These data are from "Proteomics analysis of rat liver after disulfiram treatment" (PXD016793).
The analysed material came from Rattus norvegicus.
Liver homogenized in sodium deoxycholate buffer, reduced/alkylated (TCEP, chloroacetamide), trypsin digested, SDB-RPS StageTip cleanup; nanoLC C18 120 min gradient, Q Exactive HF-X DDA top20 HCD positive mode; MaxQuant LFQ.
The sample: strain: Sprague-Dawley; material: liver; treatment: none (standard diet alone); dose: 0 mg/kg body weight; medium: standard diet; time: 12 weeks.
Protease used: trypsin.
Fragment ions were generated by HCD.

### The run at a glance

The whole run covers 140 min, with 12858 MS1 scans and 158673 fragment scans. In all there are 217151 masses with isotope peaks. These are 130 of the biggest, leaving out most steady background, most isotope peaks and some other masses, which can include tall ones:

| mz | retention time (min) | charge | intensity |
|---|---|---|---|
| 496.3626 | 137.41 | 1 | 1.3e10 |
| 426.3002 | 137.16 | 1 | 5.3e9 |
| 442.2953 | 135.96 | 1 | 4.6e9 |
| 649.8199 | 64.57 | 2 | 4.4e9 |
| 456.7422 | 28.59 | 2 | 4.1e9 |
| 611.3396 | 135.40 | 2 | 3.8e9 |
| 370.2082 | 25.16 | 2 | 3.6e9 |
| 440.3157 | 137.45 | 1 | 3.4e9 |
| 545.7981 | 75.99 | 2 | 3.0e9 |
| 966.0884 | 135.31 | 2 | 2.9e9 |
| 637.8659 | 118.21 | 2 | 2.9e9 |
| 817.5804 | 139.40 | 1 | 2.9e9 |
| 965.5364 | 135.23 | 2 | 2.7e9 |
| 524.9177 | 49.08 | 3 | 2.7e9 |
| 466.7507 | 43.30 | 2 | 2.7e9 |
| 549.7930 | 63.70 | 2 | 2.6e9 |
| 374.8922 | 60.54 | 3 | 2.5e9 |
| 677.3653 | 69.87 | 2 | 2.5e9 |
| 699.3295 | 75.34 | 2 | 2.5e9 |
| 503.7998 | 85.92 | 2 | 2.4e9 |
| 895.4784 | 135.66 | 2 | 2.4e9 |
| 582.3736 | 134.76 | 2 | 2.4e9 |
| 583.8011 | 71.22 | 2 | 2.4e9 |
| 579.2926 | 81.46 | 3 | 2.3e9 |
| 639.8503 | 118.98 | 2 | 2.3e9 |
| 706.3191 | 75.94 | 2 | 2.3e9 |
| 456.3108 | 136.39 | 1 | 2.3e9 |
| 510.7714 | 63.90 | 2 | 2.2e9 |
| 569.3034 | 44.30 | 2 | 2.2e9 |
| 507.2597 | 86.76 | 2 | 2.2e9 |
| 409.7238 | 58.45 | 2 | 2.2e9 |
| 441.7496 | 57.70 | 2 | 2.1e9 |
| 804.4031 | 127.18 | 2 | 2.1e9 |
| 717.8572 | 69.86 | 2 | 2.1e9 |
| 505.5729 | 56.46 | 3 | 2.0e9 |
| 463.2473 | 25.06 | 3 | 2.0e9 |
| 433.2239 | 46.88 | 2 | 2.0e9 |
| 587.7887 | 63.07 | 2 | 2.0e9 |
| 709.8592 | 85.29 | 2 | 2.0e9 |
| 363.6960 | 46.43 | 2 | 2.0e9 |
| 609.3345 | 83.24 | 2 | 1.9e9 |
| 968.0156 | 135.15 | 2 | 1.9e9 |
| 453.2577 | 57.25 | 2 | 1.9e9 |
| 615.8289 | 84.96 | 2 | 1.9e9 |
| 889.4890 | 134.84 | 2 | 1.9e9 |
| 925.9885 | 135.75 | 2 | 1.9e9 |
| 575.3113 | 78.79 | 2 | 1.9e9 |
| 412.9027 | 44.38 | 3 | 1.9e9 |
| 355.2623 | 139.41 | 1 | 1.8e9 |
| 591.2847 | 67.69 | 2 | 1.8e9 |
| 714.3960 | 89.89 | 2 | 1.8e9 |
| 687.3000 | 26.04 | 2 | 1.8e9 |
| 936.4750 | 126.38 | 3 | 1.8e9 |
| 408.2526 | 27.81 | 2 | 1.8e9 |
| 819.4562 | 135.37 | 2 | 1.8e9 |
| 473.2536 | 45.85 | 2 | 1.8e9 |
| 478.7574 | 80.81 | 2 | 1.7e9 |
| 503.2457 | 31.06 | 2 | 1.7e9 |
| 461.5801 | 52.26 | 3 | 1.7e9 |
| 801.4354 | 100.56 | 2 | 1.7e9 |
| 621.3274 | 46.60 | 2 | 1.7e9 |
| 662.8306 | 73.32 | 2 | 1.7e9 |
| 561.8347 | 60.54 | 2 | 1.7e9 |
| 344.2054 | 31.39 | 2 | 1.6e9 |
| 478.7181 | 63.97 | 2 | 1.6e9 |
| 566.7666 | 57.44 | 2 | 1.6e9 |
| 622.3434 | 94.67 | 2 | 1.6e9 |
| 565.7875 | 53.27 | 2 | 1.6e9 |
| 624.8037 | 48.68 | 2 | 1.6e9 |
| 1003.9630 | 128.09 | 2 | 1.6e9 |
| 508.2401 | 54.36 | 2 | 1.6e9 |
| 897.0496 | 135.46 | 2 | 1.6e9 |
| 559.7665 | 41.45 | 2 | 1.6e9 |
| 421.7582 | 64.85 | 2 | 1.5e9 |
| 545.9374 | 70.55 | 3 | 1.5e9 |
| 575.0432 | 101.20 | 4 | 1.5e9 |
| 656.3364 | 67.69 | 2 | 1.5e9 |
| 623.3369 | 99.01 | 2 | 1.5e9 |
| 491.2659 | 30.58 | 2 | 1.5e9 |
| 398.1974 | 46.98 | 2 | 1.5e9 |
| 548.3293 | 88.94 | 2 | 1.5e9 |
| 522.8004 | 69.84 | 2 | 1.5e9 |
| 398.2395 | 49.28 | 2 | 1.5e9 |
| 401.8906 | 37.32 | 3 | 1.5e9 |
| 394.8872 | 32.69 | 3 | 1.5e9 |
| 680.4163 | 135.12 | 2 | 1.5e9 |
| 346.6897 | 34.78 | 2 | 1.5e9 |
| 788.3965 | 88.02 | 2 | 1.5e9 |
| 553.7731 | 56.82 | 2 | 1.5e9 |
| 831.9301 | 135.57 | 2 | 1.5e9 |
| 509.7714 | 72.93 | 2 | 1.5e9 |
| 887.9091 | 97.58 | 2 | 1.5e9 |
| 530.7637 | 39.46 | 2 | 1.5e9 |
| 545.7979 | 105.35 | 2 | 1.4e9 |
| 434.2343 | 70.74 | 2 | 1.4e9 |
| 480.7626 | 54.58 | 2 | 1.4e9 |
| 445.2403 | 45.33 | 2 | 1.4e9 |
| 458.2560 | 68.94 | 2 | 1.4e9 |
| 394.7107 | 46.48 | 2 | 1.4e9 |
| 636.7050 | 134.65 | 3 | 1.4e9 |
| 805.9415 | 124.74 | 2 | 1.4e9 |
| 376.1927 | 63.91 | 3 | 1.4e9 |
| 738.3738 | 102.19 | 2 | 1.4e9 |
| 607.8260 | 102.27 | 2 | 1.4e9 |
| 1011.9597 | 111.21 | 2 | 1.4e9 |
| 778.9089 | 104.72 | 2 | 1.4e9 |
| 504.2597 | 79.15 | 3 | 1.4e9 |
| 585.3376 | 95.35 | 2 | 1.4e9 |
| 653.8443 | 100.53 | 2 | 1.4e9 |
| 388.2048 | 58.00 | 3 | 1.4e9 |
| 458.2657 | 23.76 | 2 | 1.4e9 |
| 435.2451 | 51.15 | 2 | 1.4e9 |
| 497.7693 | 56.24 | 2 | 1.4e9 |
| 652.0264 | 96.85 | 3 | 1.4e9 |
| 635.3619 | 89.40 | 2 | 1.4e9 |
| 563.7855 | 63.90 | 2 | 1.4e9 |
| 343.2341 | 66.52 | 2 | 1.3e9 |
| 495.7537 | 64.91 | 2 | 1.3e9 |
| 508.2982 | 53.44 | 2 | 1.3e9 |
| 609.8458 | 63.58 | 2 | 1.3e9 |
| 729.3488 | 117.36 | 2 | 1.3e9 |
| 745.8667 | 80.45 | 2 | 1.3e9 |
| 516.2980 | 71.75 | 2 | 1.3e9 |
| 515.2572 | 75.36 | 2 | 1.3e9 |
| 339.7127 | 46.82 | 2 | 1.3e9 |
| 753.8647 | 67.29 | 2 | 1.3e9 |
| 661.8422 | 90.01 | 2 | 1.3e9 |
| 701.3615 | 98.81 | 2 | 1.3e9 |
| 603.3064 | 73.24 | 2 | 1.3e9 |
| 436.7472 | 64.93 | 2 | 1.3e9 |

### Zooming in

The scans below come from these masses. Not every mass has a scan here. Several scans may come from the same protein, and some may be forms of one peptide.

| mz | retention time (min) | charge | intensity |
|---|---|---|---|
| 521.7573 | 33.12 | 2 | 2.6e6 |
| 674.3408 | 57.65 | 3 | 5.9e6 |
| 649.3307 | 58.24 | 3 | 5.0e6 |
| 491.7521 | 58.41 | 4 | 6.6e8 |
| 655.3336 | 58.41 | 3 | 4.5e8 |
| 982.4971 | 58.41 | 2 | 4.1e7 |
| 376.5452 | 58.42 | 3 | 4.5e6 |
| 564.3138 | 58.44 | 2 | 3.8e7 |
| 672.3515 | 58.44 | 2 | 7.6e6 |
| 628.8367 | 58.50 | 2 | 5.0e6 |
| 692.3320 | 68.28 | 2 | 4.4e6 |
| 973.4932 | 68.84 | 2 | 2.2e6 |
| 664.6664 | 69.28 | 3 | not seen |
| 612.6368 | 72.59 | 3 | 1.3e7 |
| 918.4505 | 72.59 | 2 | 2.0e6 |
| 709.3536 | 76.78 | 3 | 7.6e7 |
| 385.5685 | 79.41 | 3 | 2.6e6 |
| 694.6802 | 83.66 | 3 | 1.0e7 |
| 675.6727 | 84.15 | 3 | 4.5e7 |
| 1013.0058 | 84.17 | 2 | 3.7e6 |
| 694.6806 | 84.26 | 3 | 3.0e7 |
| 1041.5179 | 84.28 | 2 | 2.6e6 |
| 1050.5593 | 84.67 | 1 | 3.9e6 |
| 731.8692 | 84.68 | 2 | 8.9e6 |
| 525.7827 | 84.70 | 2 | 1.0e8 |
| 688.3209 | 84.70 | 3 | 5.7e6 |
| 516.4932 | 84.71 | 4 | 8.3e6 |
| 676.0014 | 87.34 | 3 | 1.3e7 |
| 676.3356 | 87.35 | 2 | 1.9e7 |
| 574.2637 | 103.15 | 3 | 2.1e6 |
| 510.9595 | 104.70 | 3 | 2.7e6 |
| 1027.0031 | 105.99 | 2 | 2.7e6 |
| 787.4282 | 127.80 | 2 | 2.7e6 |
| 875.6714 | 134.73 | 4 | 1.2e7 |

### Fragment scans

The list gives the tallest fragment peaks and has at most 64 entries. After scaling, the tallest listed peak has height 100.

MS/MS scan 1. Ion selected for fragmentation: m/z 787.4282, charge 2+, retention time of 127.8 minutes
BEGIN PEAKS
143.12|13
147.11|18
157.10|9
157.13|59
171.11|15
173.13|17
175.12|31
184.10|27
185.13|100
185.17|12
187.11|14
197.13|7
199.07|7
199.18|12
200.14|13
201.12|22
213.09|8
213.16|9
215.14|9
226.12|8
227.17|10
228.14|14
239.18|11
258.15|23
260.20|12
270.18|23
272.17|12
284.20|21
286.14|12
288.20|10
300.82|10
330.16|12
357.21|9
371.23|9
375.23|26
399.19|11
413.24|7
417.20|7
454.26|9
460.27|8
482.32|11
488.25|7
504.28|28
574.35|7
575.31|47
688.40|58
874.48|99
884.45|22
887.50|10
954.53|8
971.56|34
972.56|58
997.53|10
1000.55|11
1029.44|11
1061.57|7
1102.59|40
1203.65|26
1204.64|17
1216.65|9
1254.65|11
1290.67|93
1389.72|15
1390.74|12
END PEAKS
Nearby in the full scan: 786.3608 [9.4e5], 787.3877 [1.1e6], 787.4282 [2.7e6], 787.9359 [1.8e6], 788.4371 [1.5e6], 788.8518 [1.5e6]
Annotated peaks:
  185.13 b2
  874.48 y7
  1290.67 y10
  157.13 a2
  688.40 y6
  575.31 y5
  1102.59 y8
  175.12 y1
  504.28 y4
  1203.65 y9
  375.23 y3
  201.12 internal-SI
  284.20 b3
  173.13 internal-SI-CO
  187.11 internal-VS
  330.16 internal-TK(+100.02)
  185.17 internal-LV-CO
  399.19 internal-STK(+100.02)-H2O
  288.20 y2
  371.23 b4
  213.16 internal-LV
  454.26 b5-H2O
  417.20 internal-STK(+100.02)
Candidate peptides:
* ALVSTK(+100.02)WLAESIR: 90%

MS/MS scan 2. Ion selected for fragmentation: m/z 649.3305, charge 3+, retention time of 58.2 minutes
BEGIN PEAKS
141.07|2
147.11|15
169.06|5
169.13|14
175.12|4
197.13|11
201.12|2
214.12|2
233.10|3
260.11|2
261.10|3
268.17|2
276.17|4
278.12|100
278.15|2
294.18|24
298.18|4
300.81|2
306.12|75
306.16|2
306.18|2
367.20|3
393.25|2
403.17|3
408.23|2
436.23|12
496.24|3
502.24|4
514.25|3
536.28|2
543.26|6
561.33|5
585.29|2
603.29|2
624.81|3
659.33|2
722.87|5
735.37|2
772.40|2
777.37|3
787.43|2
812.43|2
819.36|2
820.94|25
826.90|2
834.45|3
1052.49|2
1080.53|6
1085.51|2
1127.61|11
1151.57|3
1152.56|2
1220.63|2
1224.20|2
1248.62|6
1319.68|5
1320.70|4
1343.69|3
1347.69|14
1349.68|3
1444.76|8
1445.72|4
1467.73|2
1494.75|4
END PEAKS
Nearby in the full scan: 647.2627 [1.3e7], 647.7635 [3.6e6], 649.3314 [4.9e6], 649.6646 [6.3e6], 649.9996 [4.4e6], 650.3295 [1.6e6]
Annotated peaks:
  278.12 a3
  306.12 b3
  820.94 y15^2
  294.18 y2
  147.11 y1
  197.13 y3^2
  1127.61 y10
  1444.76 y13
  169.06 b2
  561.33 y5
  722.87 y13^2
  276.17 y2-H2O
  298.18 internal-PVT
  502.24 b5
  514.25 internal-PVTSE
  403.17 b4
  777.37 b15^2
  1343.69 y12
  141.07 a2
  812.43 y15-NH3^2
  826.90 b16^2
  393.25 y3
  268.17 internal-PAV
  585.29 b6-H2O
  603.29 b6
  819.36 b8
  772.40 y14^2
  201.12 internal-VT
  787.43 y7
Candidate peptides:
* (-18.01)-EGHPVTSEPSRPEPAVFK: 75%

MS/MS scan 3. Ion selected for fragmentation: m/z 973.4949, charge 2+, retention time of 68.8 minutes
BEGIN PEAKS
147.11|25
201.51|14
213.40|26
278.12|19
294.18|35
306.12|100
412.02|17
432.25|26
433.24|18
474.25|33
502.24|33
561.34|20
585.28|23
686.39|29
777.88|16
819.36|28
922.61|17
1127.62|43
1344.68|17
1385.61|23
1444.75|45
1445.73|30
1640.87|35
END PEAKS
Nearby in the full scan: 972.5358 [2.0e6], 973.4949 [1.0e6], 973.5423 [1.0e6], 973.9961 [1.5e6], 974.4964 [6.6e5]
Annotated peaks:
  306.12 b3
  1444.75 y13
  1127.62 y10
  294.18 y2
  1640.87 y15
  502.24 b5
  474.25 a5
  819.36 b8
  147.11 y1
  585.28 b6-H2O
  561.34 y5
  278.12 a3
Candidate peptides:
* (-18.01)-EGHPVTSEPSRPEPAVFK: 40%

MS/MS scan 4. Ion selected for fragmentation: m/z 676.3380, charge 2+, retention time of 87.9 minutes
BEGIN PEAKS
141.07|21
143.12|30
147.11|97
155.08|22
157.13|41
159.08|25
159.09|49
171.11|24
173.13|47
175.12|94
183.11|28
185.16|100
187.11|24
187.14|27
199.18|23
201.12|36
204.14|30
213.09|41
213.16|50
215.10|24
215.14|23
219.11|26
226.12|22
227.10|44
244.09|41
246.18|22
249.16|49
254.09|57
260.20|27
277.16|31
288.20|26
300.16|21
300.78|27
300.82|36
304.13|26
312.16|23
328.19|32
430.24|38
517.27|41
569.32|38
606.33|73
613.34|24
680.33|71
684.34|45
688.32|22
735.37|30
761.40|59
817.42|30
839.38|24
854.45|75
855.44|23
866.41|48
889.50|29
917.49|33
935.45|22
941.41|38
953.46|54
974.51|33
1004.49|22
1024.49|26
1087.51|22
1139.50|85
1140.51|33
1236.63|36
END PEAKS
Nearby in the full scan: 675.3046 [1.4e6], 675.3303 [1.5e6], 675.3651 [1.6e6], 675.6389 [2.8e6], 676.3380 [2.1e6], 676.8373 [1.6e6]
Annotated peaks:
  185.16 a2
  175.12 y1
  1139.50 y10
  680.33 y6
  953.46 y8
  213.16 b2
  159.09 immonium W
  866.41 y7
  517.27 y5
  430.24 y4
  328.19 b3
  1024.49 y9
  935.45 y8-H2O
  300.16 internal-LDA
Candidate peptides:
* VLDASWYSPGTR: 99%

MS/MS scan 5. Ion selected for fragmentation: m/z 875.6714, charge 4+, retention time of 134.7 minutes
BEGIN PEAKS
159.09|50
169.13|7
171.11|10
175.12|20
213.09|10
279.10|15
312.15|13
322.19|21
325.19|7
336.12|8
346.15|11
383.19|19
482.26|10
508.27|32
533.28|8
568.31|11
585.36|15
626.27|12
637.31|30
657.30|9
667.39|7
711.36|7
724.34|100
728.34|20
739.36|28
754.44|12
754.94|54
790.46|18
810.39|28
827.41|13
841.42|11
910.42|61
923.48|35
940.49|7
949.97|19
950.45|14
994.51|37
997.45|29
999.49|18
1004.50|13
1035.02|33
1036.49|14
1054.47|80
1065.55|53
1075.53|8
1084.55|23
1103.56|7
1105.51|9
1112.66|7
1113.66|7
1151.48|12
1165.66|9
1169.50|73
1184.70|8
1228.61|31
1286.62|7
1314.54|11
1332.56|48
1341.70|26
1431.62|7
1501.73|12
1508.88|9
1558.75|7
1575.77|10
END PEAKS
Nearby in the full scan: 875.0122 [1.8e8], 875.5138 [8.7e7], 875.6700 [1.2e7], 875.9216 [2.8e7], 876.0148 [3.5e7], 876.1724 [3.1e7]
Annotated peaks:
  724.34 y5
  1054.47 y8
  1169.50 y9
  910.42 y6
  1065.55 b11
  159.09 immonium W
  1332.56 y10
  994.51 b10
  923.48 b9
  1035.02 b20^2
  508.27 y3
  1228.61 b12
  637.31 y4
  997.45 y7
  810.39 b8
  739.36 b7
  1341.70 b13
  1084.55 b21^2
  322.19 y2
  175.12 y1
  949.97 b18^2
  383.19 internal-PDVA
  999.49 b19^2
  279.10 internal-YD
  312.15 internal-PDV
  626.27 b6
  1501.73 b14
  1314.54 y10-H2O
  346.15 internal-C(+57.02)GK
  213.09 internal-PD
  482.26 internal-PDVAV
  171.11 internal-VA
  533.28 b11^2
  336.12 internal-YDG
  711.36 a7
  1286.62 b25-H2O^2
  1558.75 b15
  1431.62 y11
Candidate peptides:
* GVTAC(+57.02)HIALAAYLC(+57.02)GKPDVAVYDGSWSEWFR: 99%

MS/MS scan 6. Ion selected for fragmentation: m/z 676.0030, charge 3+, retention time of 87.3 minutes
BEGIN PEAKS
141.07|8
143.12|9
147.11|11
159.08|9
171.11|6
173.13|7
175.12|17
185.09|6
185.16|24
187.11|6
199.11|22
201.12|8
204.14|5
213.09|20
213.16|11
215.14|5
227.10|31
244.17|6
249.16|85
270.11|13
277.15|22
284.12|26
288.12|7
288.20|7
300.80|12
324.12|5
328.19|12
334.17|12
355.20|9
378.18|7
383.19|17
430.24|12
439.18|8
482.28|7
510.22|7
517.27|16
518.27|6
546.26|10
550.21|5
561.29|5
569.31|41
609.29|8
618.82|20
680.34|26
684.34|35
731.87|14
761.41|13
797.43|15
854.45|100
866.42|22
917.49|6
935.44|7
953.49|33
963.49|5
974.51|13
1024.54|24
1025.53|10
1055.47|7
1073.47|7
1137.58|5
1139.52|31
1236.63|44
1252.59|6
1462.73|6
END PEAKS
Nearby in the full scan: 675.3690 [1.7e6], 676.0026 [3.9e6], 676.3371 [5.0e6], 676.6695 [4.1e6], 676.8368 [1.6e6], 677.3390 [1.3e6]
Annotated peaks:
  854.45 y8
  249.16 a2
  1236.63 y12
  569.31 y5
  684.34 y6
  227.10 internal-Q(+0.98)P
  284.12 internal-PDA
  277.15 b2
  866.42 y17-H2O^2
  199.11 internal-Q(+0.98)P-CO
  213.09 internal-PD
  618.82 y12^2
  175.12 y1
  383.19 internal-PDAV
  797.43 y7
  731.87 y14^2
  270.11 internal-GTQ(+0.98)-H2O
  334.17 b3
  546.26 b5-H2O
  143.12 internal-LG-CO
  159.08 internal-GT
  141.07 internal-GT-H2O
  609.29 internal-PEPDAV
  439.18 internal-PEPD
  1055.47 b10-H2O
  288.20 y2
  1073.47 b10
  288.12 internal-GTQ(+0.98)
  482.28 y4
  1462.73 y14
  171.11 internal-LG
  185.09 internal-PD-CO
  561.29 y11-H2O^2
Candidate peptides:
* YLGTQ(+0.98)PEPDAVGLDSGHIR: 80%
* YLGTQPEPDAVGLDSGHIR as its M+1 isotope: 15%
The extra dalton could be deamidation or an isotope peak.

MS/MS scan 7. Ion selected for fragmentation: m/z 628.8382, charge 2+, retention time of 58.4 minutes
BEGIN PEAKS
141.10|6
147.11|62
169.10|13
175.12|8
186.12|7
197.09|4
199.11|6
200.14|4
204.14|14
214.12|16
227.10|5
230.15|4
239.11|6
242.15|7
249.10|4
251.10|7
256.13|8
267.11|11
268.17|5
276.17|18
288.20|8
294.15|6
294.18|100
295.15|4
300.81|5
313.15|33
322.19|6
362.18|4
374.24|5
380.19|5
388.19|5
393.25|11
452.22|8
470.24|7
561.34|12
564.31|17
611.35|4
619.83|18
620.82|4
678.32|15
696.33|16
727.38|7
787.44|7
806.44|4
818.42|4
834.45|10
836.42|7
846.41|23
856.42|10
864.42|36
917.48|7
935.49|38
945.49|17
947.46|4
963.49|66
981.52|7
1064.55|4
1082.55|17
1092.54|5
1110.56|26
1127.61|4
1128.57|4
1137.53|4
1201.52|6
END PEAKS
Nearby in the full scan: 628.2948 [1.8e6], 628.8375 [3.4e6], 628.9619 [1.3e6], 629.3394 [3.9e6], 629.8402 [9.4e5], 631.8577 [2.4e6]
Annotated peaks:
  294.18 y2
  963.49 b9
  147.11 y1
  935.49 a9
  864.42 b8
  1110.56 b10
  846.41 b8-H2O
  619.83 precursor-H2O^2
  276.17 y2-H2O
  945.49 b9-H2O
  564.31 y10^2
  696.33 b6
  678.32 b6-H2O
  169.10 internal-PA
  561.34 y5
  393.25 y3
  452.22 b4-H2O
  470.24 b4
  787.44 y7
  836.42 a8
  141.10 internal-PA-CO
  199.11 a2
  268.17 internal-PAV
  388.19 b7-H2O^2
  227.10 b2
  1092.54 b10-H2O
Candidate peptides:
* EPSRPEPAVFK: 99%

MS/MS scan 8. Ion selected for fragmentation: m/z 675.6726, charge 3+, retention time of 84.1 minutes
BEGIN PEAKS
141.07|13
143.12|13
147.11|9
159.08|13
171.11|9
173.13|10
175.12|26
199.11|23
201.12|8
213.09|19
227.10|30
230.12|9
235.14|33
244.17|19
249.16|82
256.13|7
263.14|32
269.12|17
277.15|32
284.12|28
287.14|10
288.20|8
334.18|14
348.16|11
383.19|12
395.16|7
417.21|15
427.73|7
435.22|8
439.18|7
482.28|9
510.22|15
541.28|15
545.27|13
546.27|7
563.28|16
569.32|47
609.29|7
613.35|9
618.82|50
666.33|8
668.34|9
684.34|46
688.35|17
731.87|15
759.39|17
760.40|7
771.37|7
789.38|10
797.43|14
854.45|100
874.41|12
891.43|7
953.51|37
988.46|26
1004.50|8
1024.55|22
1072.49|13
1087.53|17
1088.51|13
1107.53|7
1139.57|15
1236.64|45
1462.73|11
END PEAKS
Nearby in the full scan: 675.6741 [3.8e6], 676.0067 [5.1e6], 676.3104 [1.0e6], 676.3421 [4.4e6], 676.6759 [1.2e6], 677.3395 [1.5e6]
Annotated peaks:
  854.45 y8
  249.16 a2
  618.82 y12^2
  569.32 y5
  684.34 y6
  1236.64 y12
  953.51 y9
  277.15 b2
  227.10 internal-PE
  284.12 internal-PDA
  175.12 y1
  199.11 internal-PE-CO
  1024.55 y10
  213.09 internal-PD
  269.12 internal-GTQ-H2O
  563.28 b5
  1139.57 y11
  510.22 internal-PEPDA
  731.87 y14^2
  417.21 b4-H2O
  797.43 y7
  334.18 b3
  545.27 b5-H2O
  143.12 internal-LG-CO
  141.07 internal-GT-H2O
  159.08 internal-GT
  1072.49 b10
  383.19 internal-PDAV
  1462.73 y14
  287.14 internal-GTQ
  789.38 b7
  482.28 y4
  230.12 internal-TQ
  171.11 internal-LG
  666.33 y6-H2O
  288.20 y2
  435.22 b4
  609.29 internal-PEPDAV
  439.18 internal-PEPD
  427.73 y8^2
  771.37 b7-H2O
Candidate peptides:
* YLGTQPEPDAVGLDSGHIR: 99%

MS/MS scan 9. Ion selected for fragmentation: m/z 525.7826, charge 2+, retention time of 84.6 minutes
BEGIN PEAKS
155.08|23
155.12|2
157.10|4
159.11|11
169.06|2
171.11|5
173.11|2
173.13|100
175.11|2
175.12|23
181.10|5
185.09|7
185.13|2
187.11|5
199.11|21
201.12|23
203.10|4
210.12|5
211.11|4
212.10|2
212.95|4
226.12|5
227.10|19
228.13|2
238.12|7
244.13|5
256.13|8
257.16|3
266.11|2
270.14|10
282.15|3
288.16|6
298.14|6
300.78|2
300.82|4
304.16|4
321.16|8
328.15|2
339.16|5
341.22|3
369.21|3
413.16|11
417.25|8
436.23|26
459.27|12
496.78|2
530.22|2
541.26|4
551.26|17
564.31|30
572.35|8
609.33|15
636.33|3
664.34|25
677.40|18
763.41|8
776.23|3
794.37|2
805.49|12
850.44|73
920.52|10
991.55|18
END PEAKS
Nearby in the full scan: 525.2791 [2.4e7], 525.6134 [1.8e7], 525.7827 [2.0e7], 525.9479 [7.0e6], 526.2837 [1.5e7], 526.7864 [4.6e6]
Annotated peaks:
  173.13 a2
  850.44 y8
  436.23 y4
  664.34 y6
  175.12 y1
  201.12 b2
  551.26 y5
  159.11 internal-VS-CO
  270.14 b3-H2O
  763.41 y7
  288.16 b3
  187.11 internal-VS
  369.21 b4-H2O
Candidate peptides:
* TVSVLN(+0.98)GGFR: 99%

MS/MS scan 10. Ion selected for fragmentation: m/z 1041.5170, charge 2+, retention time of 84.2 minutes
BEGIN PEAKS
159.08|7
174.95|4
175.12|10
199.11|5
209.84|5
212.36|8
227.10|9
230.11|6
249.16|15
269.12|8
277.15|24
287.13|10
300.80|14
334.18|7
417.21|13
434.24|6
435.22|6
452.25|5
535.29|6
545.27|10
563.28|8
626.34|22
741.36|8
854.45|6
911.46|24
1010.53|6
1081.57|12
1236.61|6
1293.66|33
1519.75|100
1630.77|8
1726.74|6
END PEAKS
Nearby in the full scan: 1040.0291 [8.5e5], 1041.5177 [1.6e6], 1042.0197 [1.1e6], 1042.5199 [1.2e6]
Compared with scan 8, this peptide measures about 57.02 Da heavier. Recurring here: scan 8's b2, b3, b4, b5 and y1. Shifted by that mass: scan 8's y5 to 626.34, y6 to 741.36, y7 to 854.45, y8 to 911.46, y9 to 1010.53.
Annotated peaks:
  1519.75 y14
  1293.66 y12
  277.15 b2
  911.46 y8
  626.34 y5
  249.16 a2
  417.21 b4-H2O
  1081.57 y10
  287.13 internal-GTQ
  545.27 b5-H2O
  175.12 y1
  227.10 internal-PE
  269.12 internal-GTQ-H2O
  563.28 b5
  1630.77 y15-NH3
  741.36 y6
  334.18 b3
  159.08 internal-GT
  435.22 b4
  535.29 a5
  854.45 y7
  230.11 internal-TQ
  1010.53 y9
  199.11 internal-PE-CO
Candidate peptides:
* YLGTQPEPDAVGLDSGH(+57.02)IR: 70%

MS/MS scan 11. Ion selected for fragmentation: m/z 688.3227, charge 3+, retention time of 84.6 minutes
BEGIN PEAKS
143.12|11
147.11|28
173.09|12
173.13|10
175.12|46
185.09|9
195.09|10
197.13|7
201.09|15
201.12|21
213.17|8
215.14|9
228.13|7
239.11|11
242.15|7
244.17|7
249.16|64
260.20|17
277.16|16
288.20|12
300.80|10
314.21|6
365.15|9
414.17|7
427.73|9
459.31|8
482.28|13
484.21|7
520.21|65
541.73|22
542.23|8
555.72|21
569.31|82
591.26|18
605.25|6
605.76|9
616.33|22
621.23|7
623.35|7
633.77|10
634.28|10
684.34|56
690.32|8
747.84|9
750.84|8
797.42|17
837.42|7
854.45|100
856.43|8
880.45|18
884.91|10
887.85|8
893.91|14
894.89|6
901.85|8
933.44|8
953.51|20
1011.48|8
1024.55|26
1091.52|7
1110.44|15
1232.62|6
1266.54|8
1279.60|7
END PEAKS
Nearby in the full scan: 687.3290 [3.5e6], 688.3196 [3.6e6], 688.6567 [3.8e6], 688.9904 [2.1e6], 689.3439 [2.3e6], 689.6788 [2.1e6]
Compared with scan 8, the neutral mass is about 37.95 Da heavier. The peaks in common include scan 8's y4, y5, y6, y7, y8, y8^2, y9 and y10. Shifted by that mass, divided by the ion's charge: that scan's b10 to 1110.44, y14^2 to 750.84.
Annotated peaks:
  854.45 y8
  569.31 y5
  249.16 a2
  684.34 y6
  175.12 y1
  1024.55 y10
  953.51 y9
  797.42 y7
  277.16 b2
  1110.44 b10
  893.91 y17^2
  482.28 y4
  288.20 y2
  195.09 internal-GH
  884.91 y17-H2O^2
  427.73 y8^2
  1266.54 b12
  750.84 y14^2
  228.13 internal-AVG
  837.42 y8-NH3
Candidate peptides:
* YLGTQPEPDAVGLDSGHIR with a calcium ion in place of two protons (+37.947 Da); the site is not settled: 90%

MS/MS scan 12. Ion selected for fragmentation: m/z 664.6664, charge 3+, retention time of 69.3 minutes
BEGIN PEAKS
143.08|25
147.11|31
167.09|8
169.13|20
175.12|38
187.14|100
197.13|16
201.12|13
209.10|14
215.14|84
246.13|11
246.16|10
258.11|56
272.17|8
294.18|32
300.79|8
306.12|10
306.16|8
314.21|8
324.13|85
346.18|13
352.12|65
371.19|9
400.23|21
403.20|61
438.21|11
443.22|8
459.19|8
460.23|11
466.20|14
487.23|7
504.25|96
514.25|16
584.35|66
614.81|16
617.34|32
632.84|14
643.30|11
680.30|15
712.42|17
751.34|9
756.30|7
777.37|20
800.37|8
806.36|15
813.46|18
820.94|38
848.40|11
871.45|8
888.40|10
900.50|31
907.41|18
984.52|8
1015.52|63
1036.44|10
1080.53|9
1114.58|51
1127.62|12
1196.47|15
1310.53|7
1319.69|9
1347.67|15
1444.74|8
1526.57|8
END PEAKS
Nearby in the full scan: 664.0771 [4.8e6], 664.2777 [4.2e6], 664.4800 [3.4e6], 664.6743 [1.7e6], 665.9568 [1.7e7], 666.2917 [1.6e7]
Annotated peaks:
  324.13 a3
  352.12 b3
  820.94 y15^2
  294.18 y2
  147.11 y1
  197.13 y3^2
  514.25 internal-PVTSE
  1127.62 y10
  643.30 b12-NH3^2
  800.37 b15^2
  1444.74 y13
Candidate peptides:
* (+27.99)-EGHPVTSEPSRPEPAVFK: 30%

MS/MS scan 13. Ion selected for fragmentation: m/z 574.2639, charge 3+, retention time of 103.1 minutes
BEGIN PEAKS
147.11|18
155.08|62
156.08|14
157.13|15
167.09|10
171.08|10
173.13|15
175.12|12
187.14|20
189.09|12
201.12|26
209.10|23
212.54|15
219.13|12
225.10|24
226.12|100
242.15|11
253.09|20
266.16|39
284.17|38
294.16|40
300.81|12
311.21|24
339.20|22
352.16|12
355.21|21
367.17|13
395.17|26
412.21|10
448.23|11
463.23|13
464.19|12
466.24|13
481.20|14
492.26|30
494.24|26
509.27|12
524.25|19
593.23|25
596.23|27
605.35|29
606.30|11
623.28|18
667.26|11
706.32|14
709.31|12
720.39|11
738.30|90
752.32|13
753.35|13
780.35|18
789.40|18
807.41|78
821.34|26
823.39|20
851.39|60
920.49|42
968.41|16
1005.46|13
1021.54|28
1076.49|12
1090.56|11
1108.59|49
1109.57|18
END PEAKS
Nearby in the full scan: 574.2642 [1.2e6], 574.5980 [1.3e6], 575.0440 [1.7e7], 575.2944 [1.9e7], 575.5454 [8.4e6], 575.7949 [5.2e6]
Annotated peaks:
  294.16 b2
  266.16 a2
  821.34 y6
  593.23 y4
  968.41 y7
  706.32 y5
  175.12 y1
  464.19 y3
  606.30 b6
  448.23 b4
  167.09 a1
Candidate peptides:
* H(+57.02)VPGASFFDIEEC(+57.02)R: 50%
* (+57.02)-HVPGASFFDIEEC(+57.02)R: 20%
Localization is not certain.

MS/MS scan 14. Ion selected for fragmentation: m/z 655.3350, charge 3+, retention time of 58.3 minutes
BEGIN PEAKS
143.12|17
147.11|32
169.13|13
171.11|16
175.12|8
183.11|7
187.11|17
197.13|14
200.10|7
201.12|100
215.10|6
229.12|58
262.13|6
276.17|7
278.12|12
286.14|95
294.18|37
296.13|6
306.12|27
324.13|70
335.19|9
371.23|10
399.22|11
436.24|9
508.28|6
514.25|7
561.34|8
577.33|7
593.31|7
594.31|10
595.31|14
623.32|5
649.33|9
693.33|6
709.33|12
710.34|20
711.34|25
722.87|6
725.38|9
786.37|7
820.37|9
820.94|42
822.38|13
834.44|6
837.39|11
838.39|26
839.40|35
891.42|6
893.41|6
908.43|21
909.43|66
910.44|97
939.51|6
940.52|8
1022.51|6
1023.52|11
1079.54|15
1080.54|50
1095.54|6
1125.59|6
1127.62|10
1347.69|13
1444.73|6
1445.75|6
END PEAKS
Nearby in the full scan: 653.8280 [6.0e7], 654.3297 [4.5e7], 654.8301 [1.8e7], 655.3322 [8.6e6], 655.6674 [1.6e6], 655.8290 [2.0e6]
Relative to scan 7, the neutral mass is about 707.32 Da heavier. The peaks in common include scan 7's y1, y2 and y5.
Annotated peaks:
  324.13 b3
  820.94 y15^2
  294.18 y2
  147.11 y1
  306.12 b3-H2O
  197.13 y3^2
  1127.62 y10
  649.33 precursor-H2O^3
  561.34 y5
  786.37 b15^2
  593.31 y16^3
  276.17 y2-H2O
  514.25 internal-PVTSE
  722.87 y13^2
  693.33 b13-H2O^2
  296.13 a3
  1444.73 y13
Candidate peptides:
* EGHPVTSEPSRPEPAVFK: 90%

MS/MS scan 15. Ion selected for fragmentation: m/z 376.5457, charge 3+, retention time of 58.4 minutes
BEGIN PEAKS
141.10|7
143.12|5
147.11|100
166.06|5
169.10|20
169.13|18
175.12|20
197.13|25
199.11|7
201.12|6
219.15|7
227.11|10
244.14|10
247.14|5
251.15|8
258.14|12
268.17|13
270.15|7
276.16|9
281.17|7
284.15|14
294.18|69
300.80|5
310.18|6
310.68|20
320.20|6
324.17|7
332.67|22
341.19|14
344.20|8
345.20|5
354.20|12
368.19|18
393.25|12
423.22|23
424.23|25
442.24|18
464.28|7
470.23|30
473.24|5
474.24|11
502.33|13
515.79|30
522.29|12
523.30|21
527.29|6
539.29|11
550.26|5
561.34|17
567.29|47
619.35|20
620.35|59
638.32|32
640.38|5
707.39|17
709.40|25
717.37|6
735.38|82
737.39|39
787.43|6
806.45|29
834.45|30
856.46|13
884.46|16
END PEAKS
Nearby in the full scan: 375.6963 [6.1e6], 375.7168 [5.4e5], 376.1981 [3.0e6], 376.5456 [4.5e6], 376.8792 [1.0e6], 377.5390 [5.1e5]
Against scan 7, the neutral mass is about 129.05 Da lighter. Shared peaks include scan 7's y1, y2, y3, y5 and y7. Shifted by that mass: that scan's b4 to 341.19 (b3 here), b6 to 567.29 (b5 here), b8 to 735.38 (b7 here), b9 to 834.45 (b8 here).
Annotated peaks:
  147.11 y1
  735.38 b7
  294.18 y2
  567.29 b5
  515.79 y9^2
  834.45 b8
  470.23 internal-SRPE
  806.45 a8
  197.13 y3^2
  332.67 b6^2
  169.10 internal-PA
  368.19 b7^2
  561.34 y5
  707.39 a7
  341.19 b3
  284.15 b5^2
  268.17 internal-PAV
  393.25 y3
  539.29 a5
  244.14 internal-SR
  219.15 internal-VF-CO
  141.10 internal-PA-CO
  281.17 y5^2
  464.28 y4
  324.17 b3-NH3
  717.37 b7-H2O
  787.43 y7
  247.14 internal-VF
  550.26 b5-NH3
Candidate peptides:
* PSRPEPAVFK: 99%

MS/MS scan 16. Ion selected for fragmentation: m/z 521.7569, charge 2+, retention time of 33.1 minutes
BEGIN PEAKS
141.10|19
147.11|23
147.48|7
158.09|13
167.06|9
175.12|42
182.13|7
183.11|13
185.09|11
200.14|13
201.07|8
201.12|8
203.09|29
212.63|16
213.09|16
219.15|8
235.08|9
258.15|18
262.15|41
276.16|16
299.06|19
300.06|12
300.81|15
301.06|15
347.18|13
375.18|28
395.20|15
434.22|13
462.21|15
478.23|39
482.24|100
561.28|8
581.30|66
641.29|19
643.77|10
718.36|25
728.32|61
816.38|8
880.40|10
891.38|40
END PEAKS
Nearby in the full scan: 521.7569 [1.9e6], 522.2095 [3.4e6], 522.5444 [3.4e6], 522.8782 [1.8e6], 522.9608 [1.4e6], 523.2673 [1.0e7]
Annotated peaks: -
Candidate peptides: unidentified

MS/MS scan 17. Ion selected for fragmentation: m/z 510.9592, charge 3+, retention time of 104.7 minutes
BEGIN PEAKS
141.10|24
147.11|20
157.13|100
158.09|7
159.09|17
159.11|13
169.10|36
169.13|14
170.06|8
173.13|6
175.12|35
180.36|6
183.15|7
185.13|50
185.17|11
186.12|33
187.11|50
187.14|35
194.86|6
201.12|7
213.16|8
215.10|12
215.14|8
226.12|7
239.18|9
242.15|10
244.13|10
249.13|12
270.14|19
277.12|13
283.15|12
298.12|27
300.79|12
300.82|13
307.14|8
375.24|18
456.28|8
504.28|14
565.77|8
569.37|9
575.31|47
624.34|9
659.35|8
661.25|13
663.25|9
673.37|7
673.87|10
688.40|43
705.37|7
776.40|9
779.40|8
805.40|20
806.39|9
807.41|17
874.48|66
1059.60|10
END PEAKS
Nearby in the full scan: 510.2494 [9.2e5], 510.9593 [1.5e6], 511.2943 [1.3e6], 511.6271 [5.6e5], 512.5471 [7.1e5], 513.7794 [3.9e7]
Against scan 1, this peptide measures about 42.99 Da lighter. Recurring here: scan 1's b2, y1, y3, y4, y5, y6 and y7. Shifted by that mass: that scan's y8 to 1059.60.
Annotated peaks:
  157.13 a2
  874.48 y7
  185.13 b2
  187.11 internal-VS
  575.31 y5
  688.40 y6
  169.10 internal-VS-H2O
  175.12 y1
  375.24 y3
  159.09 immonium W
  504.28 y4
  159.11 internal-VS-CO
  185.17 internal-LV-CO
  1059.60 y8
  673.87 y11^2
  244.13 y4-NH3^2
  624.34 y10^2
  213.16 internal-LV
  158.09 y1-NH3
  201.12 internal-SI
  173.13 internal-SI-CO
Candidate peptides:
* ALVSTK(+57.02)WLAESIR: 90%

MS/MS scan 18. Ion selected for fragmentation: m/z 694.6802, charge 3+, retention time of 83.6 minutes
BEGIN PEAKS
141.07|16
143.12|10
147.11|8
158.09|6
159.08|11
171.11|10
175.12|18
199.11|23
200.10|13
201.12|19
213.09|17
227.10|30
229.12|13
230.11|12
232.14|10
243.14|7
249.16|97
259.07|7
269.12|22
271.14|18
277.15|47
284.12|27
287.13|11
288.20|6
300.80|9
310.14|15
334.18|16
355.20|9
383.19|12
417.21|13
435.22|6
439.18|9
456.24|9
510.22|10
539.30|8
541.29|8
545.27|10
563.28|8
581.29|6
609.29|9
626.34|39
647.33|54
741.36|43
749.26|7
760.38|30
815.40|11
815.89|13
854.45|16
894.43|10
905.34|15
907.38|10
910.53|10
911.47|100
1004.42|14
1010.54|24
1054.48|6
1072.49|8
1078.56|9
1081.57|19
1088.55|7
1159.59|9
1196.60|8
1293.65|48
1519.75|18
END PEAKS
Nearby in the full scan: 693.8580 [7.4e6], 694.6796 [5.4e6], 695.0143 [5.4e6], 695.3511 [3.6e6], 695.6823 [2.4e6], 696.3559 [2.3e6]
Relative to scan 8, the neutral mass is about 57.02 Da heavier. The peaks in common include that scan's b2, b3, b4, b5, b10, y1 and y2. Moved by the same mass: that scan's y4 to 539.30, y5 to 626.34, y6 to 741.36, y7 to 854.45, y8 to 911.47.
Annotated peaks:
  911.47 y8
  249.16 a2
  647.33 y12^2
  1293.65 y12
  277.15 b2
  741.36 y6
  626.34 y5
  760.38 y14^2
  227.10 internal-PE
  284.12 internal-PDA
  1010.54 y9
  199.11 internal-PE-CO
  269.12 internal-GTQ-H2O
  201.12 internal-LD-CO
  1081.57 y10
  175.12 y1
  1519.75 y14
  213.09 internal-PD
  854.45 y7
  334.18 b3
  141.07 internal-GT-H2O
  417.21 b4-H2O
  229.12 internal-LD
  815.89 y15-NH3^2
  383.19 internal-PDAV
  230.11 internal-TQ
  287.13 internal-GTQ
  159.08 internal-GT
  815.40 y15-H2O^2
  545.27 b5-H2O
  171.11 internal-LG
  510.22 internal-PEPDA
  143.12 internal-LG-CO
  894.43 y8-NH3
  456.24 y8^2
  609.29 internal-PEPDAV
  439.18 internal-PEPD
  1196.60 y11
  1072.49 b10
  563.28 b5
  539.30 y4
  541.29 y10^2
  435.22 b4
  1054.48 b10-H2O
  288.20 y2
  158.09 y1-NH3
Candidate peptides:
* YLGTQPEPDAVGLDSGH(+57.02)IR: 75%

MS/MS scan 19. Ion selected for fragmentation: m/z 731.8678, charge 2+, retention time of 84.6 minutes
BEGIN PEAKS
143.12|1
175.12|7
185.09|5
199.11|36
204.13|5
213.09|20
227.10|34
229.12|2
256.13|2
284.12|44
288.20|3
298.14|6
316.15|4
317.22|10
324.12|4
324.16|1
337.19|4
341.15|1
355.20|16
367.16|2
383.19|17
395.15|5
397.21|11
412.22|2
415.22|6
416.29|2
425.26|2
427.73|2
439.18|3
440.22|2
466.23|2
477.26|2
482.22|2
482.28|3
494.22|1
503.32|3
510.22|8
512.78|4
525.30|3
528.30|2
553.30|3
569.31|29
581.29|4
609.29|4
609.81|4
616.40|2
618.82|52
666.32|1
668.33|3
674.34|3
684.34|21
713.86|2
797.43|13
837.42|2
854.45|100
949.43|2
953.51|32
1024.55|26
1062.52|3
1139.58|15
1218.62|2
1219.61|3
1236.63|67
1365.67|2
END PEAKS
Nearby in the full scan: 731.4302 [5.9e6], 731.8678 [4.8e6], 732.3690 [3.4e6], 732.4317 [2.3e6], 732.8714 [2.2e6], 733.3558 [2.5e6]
Against scan 8, the neutral mass is about 562.27 Da lighter. Shared peaks include scan 8's y7, y8, y8^2, y9, y10, y11, y12 and y12^2. Moved by the same mass: scan 8's b7 to 227.10 (b2 here), b10 to 510.22 (b5 here).
Annotated peaks:
  854.45 y8
  1236.63 y12
  618.82 y12^2
  284.12 internal-PDA
  199.11 a2
  227.10 b2
  953.51 y9
  569.31 y5
  1024.55 y10
  684.34 y6
  213.09 internal-PD
  383.19 internal-PDAV
  1139.58 y11
  797.43 y7
  510.22 b5
  175.12 y1
  298.14 internal-LDS-H2O
  185.09 internal-PD-CO
  316.15 internal-LDS
  609.29 b6
  609.81 y12-H2O^2
  581.29 a6
  512.78 y10^2
  482.28 y4
  439.18 b4
  674.34 y13-H2O^2
  553.30 internal-PDAVGL
  288.20 y2
  1219.61 y12-NH3
  1365.67 y13
  440.22 internal-PDAVG
  837.42 y8-NH3
  229.12 internal-LD
  482.22 a5
  427.73 y8^2
  425.26 y3
  477.26 y9^2
  1218.62 y12-H2O
  324.16 b3
Candidate peptides:
* PEPDAVGLDSGHIR: 99%

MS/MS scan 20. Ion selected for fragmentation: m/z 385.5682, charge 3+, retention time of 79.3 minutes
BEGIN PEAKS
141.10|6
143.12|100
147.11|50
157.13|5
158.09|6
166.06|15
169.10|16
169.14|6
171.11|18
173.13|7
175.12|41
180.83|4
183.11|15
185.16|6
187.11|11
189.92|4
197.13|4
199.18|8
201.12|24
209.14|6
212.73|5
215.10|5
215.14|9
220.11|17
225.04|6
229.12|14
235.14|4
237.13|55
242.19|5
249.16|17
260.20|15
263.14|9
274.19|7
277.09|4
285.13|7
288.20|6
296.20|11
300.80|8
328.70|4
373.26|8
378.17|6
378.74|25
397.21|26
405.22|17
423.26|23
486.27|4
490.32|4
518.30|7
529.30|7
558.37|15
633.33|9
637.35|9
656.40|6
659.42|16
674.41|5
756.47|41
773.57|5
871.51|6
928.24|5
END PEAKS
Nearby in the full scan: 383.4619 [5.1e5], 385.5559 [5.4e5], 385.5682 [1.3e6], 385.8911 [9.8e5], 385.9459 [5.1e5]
Annotated peaks: -
Candidate peptides: none found
Seems to contain ions of: VHPALDVYIK (3+, m/z 385.56): y1 147.11, b2 237.13, y2 260.20, b4 405.22, y3 423.26, b5 518.30, b6 633.33, y5 637.35

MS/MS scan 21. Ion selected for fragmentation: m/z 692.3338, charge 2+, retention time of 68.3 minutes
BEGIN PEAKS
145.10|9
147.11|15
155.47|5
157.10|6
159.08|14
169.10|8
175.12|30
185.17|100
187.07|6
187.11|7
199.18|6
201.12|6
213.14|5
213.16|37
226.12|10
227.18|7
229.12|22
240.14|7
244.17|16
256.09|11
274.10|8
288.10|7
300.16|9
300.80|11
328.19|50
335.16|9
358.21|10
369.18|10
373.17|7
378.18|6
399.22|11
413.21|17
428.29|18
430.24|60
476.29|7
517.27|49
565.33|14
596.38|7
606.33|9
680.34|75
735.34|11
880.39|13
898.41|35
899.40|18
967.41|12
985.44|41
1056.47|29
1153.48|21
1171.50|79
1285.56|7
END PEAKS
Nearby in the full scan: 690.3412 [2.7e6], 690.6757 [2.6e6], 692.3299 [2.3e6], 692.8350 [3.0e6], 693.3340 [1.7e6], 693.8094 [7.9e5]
Compared with scan 4, this peptide measures about 31.99 Da heavier. The peaks in common include that scan's b2, b3, y1, y4, y5 and y6. Shifted by that mass: that scan's y7 to 898.41, y8 to 985.44, y9 to 1056.47, y10 to 1171.50.
Annotated peaks:
  185.17 a2
  1171.50 y10
  680.34 y6
  430.24 y4
  328.19 b3
  517.27 y5
  985.44 y8
  213.16 b2
  898.41 y7
  175.12 y1
  1056.47 y9
  229.12 internal-LD
  413.21 y4-NH3
  159.08 internal-AS
  880.39 y7-H2O
  399.22 b4
  256.09 internal-DAS-H2O
  300.16 internal-LDA
  274.10 internal-DAS
  201.12 internal-LD-CO
Candidate peptides:
* VLDASW(+31.99)YSPGTR: 90%

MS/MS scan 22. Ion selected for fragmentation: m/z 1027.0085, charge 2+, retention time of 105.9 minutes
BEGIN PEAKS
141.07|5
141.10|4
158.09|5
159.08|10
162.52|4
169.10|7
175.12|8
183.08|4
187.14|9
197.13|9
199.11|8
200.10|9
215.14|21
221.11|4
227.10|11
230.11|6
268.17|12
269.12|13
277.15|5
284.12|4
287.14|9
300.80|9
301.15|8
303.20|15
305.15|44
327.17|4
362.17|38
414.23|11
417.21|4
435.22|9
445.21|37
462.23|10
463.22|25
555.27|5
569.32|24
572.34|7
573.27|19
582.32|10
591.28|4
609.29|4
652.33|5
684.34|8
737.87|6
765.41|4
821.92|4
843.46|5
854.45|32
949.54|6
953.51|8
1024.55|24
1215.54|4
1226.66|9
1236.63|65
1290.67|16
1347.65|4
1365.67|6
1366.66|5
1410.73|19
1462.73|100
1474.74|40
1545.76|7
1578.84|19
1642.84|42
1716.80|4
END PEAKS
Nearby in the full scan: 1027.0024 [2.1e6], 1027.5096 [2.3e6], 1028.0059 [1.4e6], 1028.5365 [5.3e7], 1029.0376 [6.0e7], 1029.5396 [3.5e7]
Compared with scan 8, the neutral mass is about 28.01 Da heavier. Shared peaks include that scan's y1, y5, y6, y8, y9, y10, y12 and y14. Moved by the same mass: scan 8's b5 to 591.28.
Annotated peaks:
  1462.73 y14
  1236.63 y12
  305.15 b2
  362.17 b3
  445.21 b4-H2O
  854.45 y8
  463.22 b4
  1024.55 y10
  569.32 y5
  573.27 b5-H2O
  227.10 internal-PE
  159.08 internal-GT
  287.14 b2-H2O
  435.22 a4
  175.12 y1
  953.51 y9
  684.34 y6
  199.11 internal-PE-CO
  230.11 internal-TQ
  1365.67 y13
  277.15 a2
  141.07 internal-GT-H2O
  158.09 y1-NH3
  327.17 internal-TQP
  591.28 b5
  609.29 internal-PEPDAV
  284.12 internal-PDA
Candidate peptides:
* (+27.99)-YLGTQPEPDAVGLDSGHIR: 90%

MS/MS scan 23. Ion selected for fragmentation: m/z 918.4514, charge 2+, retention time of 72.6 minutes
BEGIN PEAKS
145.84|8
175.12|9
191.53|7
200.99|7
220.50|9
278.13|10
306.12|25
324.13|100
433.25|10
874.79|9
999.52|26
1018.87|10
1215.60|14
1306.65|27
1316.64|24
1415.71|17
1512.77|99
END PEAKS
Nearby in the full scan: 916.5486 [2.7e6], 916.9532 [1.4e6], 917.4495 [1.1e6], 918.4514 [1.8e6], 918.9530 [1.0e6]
Compared with scan 14, this peptide measures about 128.09 Da lighter. Shared peaks include scan 14's b3. Moved by the same mass: scan 14's y5 to 433.25 (y4 here), y10 to 999.52 (y9 here), y13 to 1316.64 (y12 here).
Annotated peaks:
  324.13 b3
  1512.77 y14
  999.52 y9
  306.12 b3-H2O
  1316.64 y12
  1415.71 y13
  1215.60 y11
  433.25 y4
Candidate peptides:
* EGHPVTSEPSRPEPAVF: 90%

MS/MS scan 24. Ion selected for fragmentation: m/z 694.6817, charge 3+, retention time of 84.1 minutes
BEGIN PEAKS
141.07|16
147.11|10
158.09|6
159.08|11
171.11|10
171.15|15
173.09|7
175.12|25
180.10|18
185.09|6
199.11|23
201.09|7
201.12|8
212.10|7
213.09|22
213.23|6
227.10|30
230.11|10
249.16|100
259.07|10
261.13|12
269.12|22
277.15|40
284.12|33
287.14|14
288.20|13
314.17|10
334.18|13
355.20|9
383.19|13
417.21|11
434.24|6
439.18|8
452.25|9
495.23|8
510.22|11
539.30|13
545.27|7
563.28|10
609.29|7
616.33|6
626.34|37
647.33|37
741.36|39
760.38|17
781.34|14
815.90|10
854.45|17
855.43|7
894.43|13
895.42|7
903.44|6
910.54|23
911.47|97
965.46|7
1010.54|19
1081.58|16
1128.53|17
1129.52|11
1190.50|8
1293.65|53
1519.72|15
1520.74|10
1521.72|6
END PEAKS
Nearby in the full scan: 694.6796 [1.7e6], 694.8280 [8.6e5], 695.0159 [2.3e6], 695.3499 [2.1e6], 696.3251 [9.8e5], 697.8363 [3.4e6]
Against scan 8, the neutral mass is about 57.03 Da heavier. The peaks in common include that scan's b2, b3, b5, y1 and y2. Moved by the same mass: that scan's y4 to 539.30, y5 to 626.34, y6 to 741.36, y7 to 854.45, y8 to 911.47.
Annotated peaks:
  249.16 a2
  911.47 y8
  1293.65 y12
  277.15 b2
  741.36 y6
  647.33 y12^2
  626.34 y5
  284.12 internal-PDA
  227.10 internal-PE
  175.12 y1
  199.11 internal-PE-CO
  269.12 internal-GTQ-H2O
  213.09 internal-PD
  1010.54 y9
  854.45 y7
  760.38 y14^2
  1081.58 y10
  141.07 internal-GT-H2O
  287.14 internal-GTQ
  383.19 internal-PDAV
  288.20 y2
  334.18 b3
  894.43 y8-NH3
  539.30 y4
  510.22 internal-PEPDA
  417.21 b4-H2O
  159.08 internal-GT
  171.11 internal-LG
  230.11 internal-TQ
  563.28 b5
  439.18 internal-PEPD
  545.27 b5-H2O
  609.29 internal-PEPDAV
  212.10 internal-TQ-H2O
  158.09 y1-NH3
  185.09 internal-PD-CO
  903.44 y17^2
Candidate peptides:
* YLGTQPEPDAVGLDSGH(+57.02)IR: 75%

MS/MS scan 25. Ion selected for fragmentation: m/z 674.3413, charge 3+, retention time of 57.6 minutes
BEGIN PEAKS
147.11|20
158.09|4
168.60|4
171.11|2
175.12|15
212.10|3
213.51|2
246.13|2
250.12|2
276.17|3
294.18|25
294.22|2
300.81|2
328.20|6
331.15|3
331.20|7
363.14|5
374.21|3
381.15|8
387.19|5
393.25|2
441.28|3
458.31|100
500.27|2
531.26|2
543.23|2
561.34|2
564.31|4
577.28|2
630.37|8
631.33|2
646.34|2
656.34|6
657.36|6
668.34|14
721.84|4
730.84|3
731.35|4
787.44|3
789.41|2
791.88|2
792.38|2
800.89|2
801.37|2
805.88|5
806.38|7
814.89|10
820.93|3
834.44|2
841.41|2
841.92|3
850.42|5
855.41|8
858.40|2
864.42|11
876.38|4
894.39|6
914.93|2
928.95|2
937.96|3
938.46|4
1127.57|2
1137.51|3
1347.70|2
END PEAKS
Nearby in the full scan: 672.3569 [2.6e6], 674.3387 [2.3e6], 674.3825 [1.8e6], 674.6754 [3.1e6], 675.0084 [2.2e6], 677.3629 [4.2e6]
Annotated peaks:
  294.18 y2
  147.11 y1
  668.34 precursor-H2O^3
  864.42 b16^2
  814.89 b15^2
  381.15 b3
  855.41 b16-H2O^2
  806.38 b15-NH3^2
  894.39 b8
  363.14 b3-H2O
  805.88 b15-H2O^2
  564.31 y10^2
  721.84 b13-H2O^2
  876.38 b8-H2O
  938.46 b17^2 M+1
  731.35 b13^2 M+1
  820.93 y15^2
  730.84 b13^2
  787.44 y7
  276.17 y2-H2O
  937.96 b17^2
  561.34 y5
  928.95 b17-H2O^2
  577.28 b5
  393.25 y3
Candidate peptides:
* EGH(+57.02)PVTSEPSRPEPAVFK: 30%
* (+57.02)-EGHPVTSEPSRPEPAVFK: 5%
Localization is not certain.

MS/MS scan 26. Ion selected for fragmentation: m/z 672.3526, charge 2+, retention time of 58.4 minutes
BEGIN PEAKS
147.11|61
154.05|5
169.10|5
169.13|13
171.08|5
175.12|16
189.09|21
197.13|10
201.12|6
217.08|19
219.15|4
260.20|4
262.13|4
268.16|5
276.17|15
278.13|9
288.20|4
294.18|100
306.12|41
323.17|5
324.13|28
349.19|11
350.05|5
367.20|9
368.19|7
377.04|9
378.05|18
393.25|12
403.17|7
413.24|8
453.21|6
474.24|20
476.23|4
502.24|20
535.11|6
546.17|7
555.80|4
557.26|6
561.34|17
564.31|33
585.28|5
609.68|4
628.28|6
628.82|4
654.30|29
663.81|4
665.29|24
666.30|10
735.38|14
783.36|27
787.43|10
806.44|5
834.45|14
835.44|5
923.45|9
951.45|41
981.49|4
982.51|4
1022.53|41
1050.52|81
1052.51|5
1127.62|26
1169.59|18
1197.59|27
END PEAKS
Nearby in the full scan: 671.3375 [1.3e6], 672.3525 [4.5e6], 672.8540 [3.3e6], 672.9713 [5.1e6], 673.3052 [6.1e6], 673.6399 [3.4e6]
Compared with scan 7, this peptide measures about 87.03 Da heavier. The peaks in common include scan 7's y1, y2, y3, y5, y7 and y10^2. Moved by the same mass: that scan's b4 to 557.26 (b5 here), b6 to 783.36 (b7 here), b8 to 951.45 (b9 here), b9 to 1050.52 (b10 here), b10 to 1197.59 (b11 here).
Annotated peaks:
  294.18 y2
  1050.52 b10
  147.11 y1
  951.45 b9
  1022.53 a10
  564.31 y10^2
  1197.59 b11
  783.36 b7
  1127.62 y10
  189.09 a2
  217.08 b2
  1169.59 a11
  561.34 y5
  276.17 y2-H2O
  393.25 y3
  787.43 y7
  557.26 b5
  268.16 internal-PAV
  169.10 internal-PA
  555.80 y10-NH3^2
  476.23 b9^2
Candidate peptides:
* SEPSRPEPAVFK: 99%

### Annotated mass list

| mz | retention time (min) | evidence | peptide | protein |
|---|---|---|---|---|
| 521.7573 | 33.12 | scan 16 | unknown | - |
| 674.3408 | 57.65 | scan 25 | EGH(+57.02)PVTSEPSRPEPAVFK (only a guess) | Tst, if the peptide is right |
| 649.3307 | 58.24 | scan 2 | (-18.01)-EGHPVTSEPSRPEPAVFK (uncertain) | Tst, if the peptide is right |
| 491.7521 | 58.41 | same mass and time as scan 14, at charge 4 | EGHPVTSEPSRPEPAVFK | Tst |
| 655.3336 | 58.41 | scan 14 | EGHPVTSEPSRPEPAVFK | Tst |
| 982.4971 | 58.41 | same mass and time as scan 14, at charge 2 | EGHPVTSEPSRPEPAVFK | Tst |
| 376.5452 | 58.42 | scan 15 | PSRPEPAVFK | Tst |
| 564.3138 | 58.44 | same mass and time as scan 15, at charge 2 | PSRPEPAVFK | Tst |
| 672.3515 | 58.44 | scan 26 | SEPSRPEPAVFK | Tst |
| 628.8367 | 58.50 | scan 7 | EPSRPEPAVFK | Tst |
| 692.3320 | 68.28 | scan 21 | VLDASW(+31.99)YSPGTR | Tst |
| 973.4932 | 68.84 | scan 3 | (-18.01)-EGHPVTSEPSRPEPAVFK (only a guess) | Tst, if the peptide is right |
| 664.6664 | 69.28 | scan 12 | (+27.99)-EGHPVTSEPSRPEPAVFK (only a guess) | Tst, if the peptide is right |
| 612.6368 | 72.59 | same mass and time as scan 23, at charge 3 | EGHPVTSEPSRPEPAVF | Tst |
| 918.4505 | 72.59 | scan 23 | EGHPVTSEPSRPEPAVF | Tst |
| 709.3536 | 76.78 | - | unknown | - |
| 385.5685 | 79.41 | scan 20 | unknown | - |
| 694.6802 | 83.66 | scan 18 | YLGTQPEPDAVGLDSGH(+57.02)IR (uncertain) | Tst, if the peptide is right |
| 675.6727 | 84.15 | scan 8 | YLGTQPEPDAVGLDSGHIR | Tst |
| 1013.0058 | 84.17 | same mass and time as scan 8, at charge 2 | YLGTQPEPDAVGLDSGHIR | Tst |
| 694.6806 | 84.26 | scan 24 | YLGTQPEPDAVGLDSGH(+57.02)IR (uncertain) | Tst, if the peptide is right |
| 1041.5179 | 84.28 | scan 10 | YLGTQPEPDAVGLDSGH(+57.02)IR (uncertain) | Tst, if the peptide is right |
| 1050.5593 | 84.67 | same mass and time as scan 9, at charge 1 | TVSVLN(+0.98)GGFR | Tst |
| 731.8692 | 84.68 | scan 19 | PEPDAVGLDSGHIR | Tst |
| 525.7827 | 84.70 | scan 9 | TVSVLN(+0.98)GGFR | Tst |
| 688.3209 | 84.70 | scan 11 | YLGTQPEPDAVGLDSGHIR and a calcium ion in place of two protons (+37.947 Da), position not fixed by the fragments | Tst |
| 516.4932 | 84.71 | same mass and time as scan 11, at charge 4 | YLGTQPEPDAVGLDSGHIR with a calcium ion in place of two protons (+37.947 Da) (unlocalised) | Tst |
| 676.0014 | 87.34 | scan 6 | YLGTQ(+0.98)PEPDAVGLDSGHIR (uncertain) | Tst |
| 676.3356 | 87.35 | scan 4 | VLDASWYSPGTR | Tst |
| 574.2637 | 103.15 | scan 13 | H(+57.02)VPGASFFDIEEC(+57.02)R (uncertain) | Tst, if the peptide is right |
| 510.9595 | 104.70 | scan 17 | ALVSTK(+57.02)WLAESIR | Tst |
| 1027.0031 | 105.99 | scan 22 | (+27.99)-YLGTQPEPDAVGLDSGHIR | Tst |
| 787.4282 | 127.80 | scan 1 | ALVSTK(+100.02)WLAESIR | Tst |
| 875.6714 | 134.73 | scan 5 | GVTAC(+57.02)HIALAAYLC(+57.02)GKPDVAVYDGSWSEWFR | Tst |

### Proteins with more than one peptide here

- Scans 1, 4, 5, 6, 7, 8, 9, 11, 14, 15, 17, 19, 21, 22, 23 and 26: 11 peptides of Thiosulfate sulfurtransferase (Tst, P24329). These scans cover residues 9-21, 31-42, 123-132, 137-154, 188-206 and 251-281 of its 297 residues. Scans 2, 3, 10, 12, 13, 18, 24 and 25 may belong here too.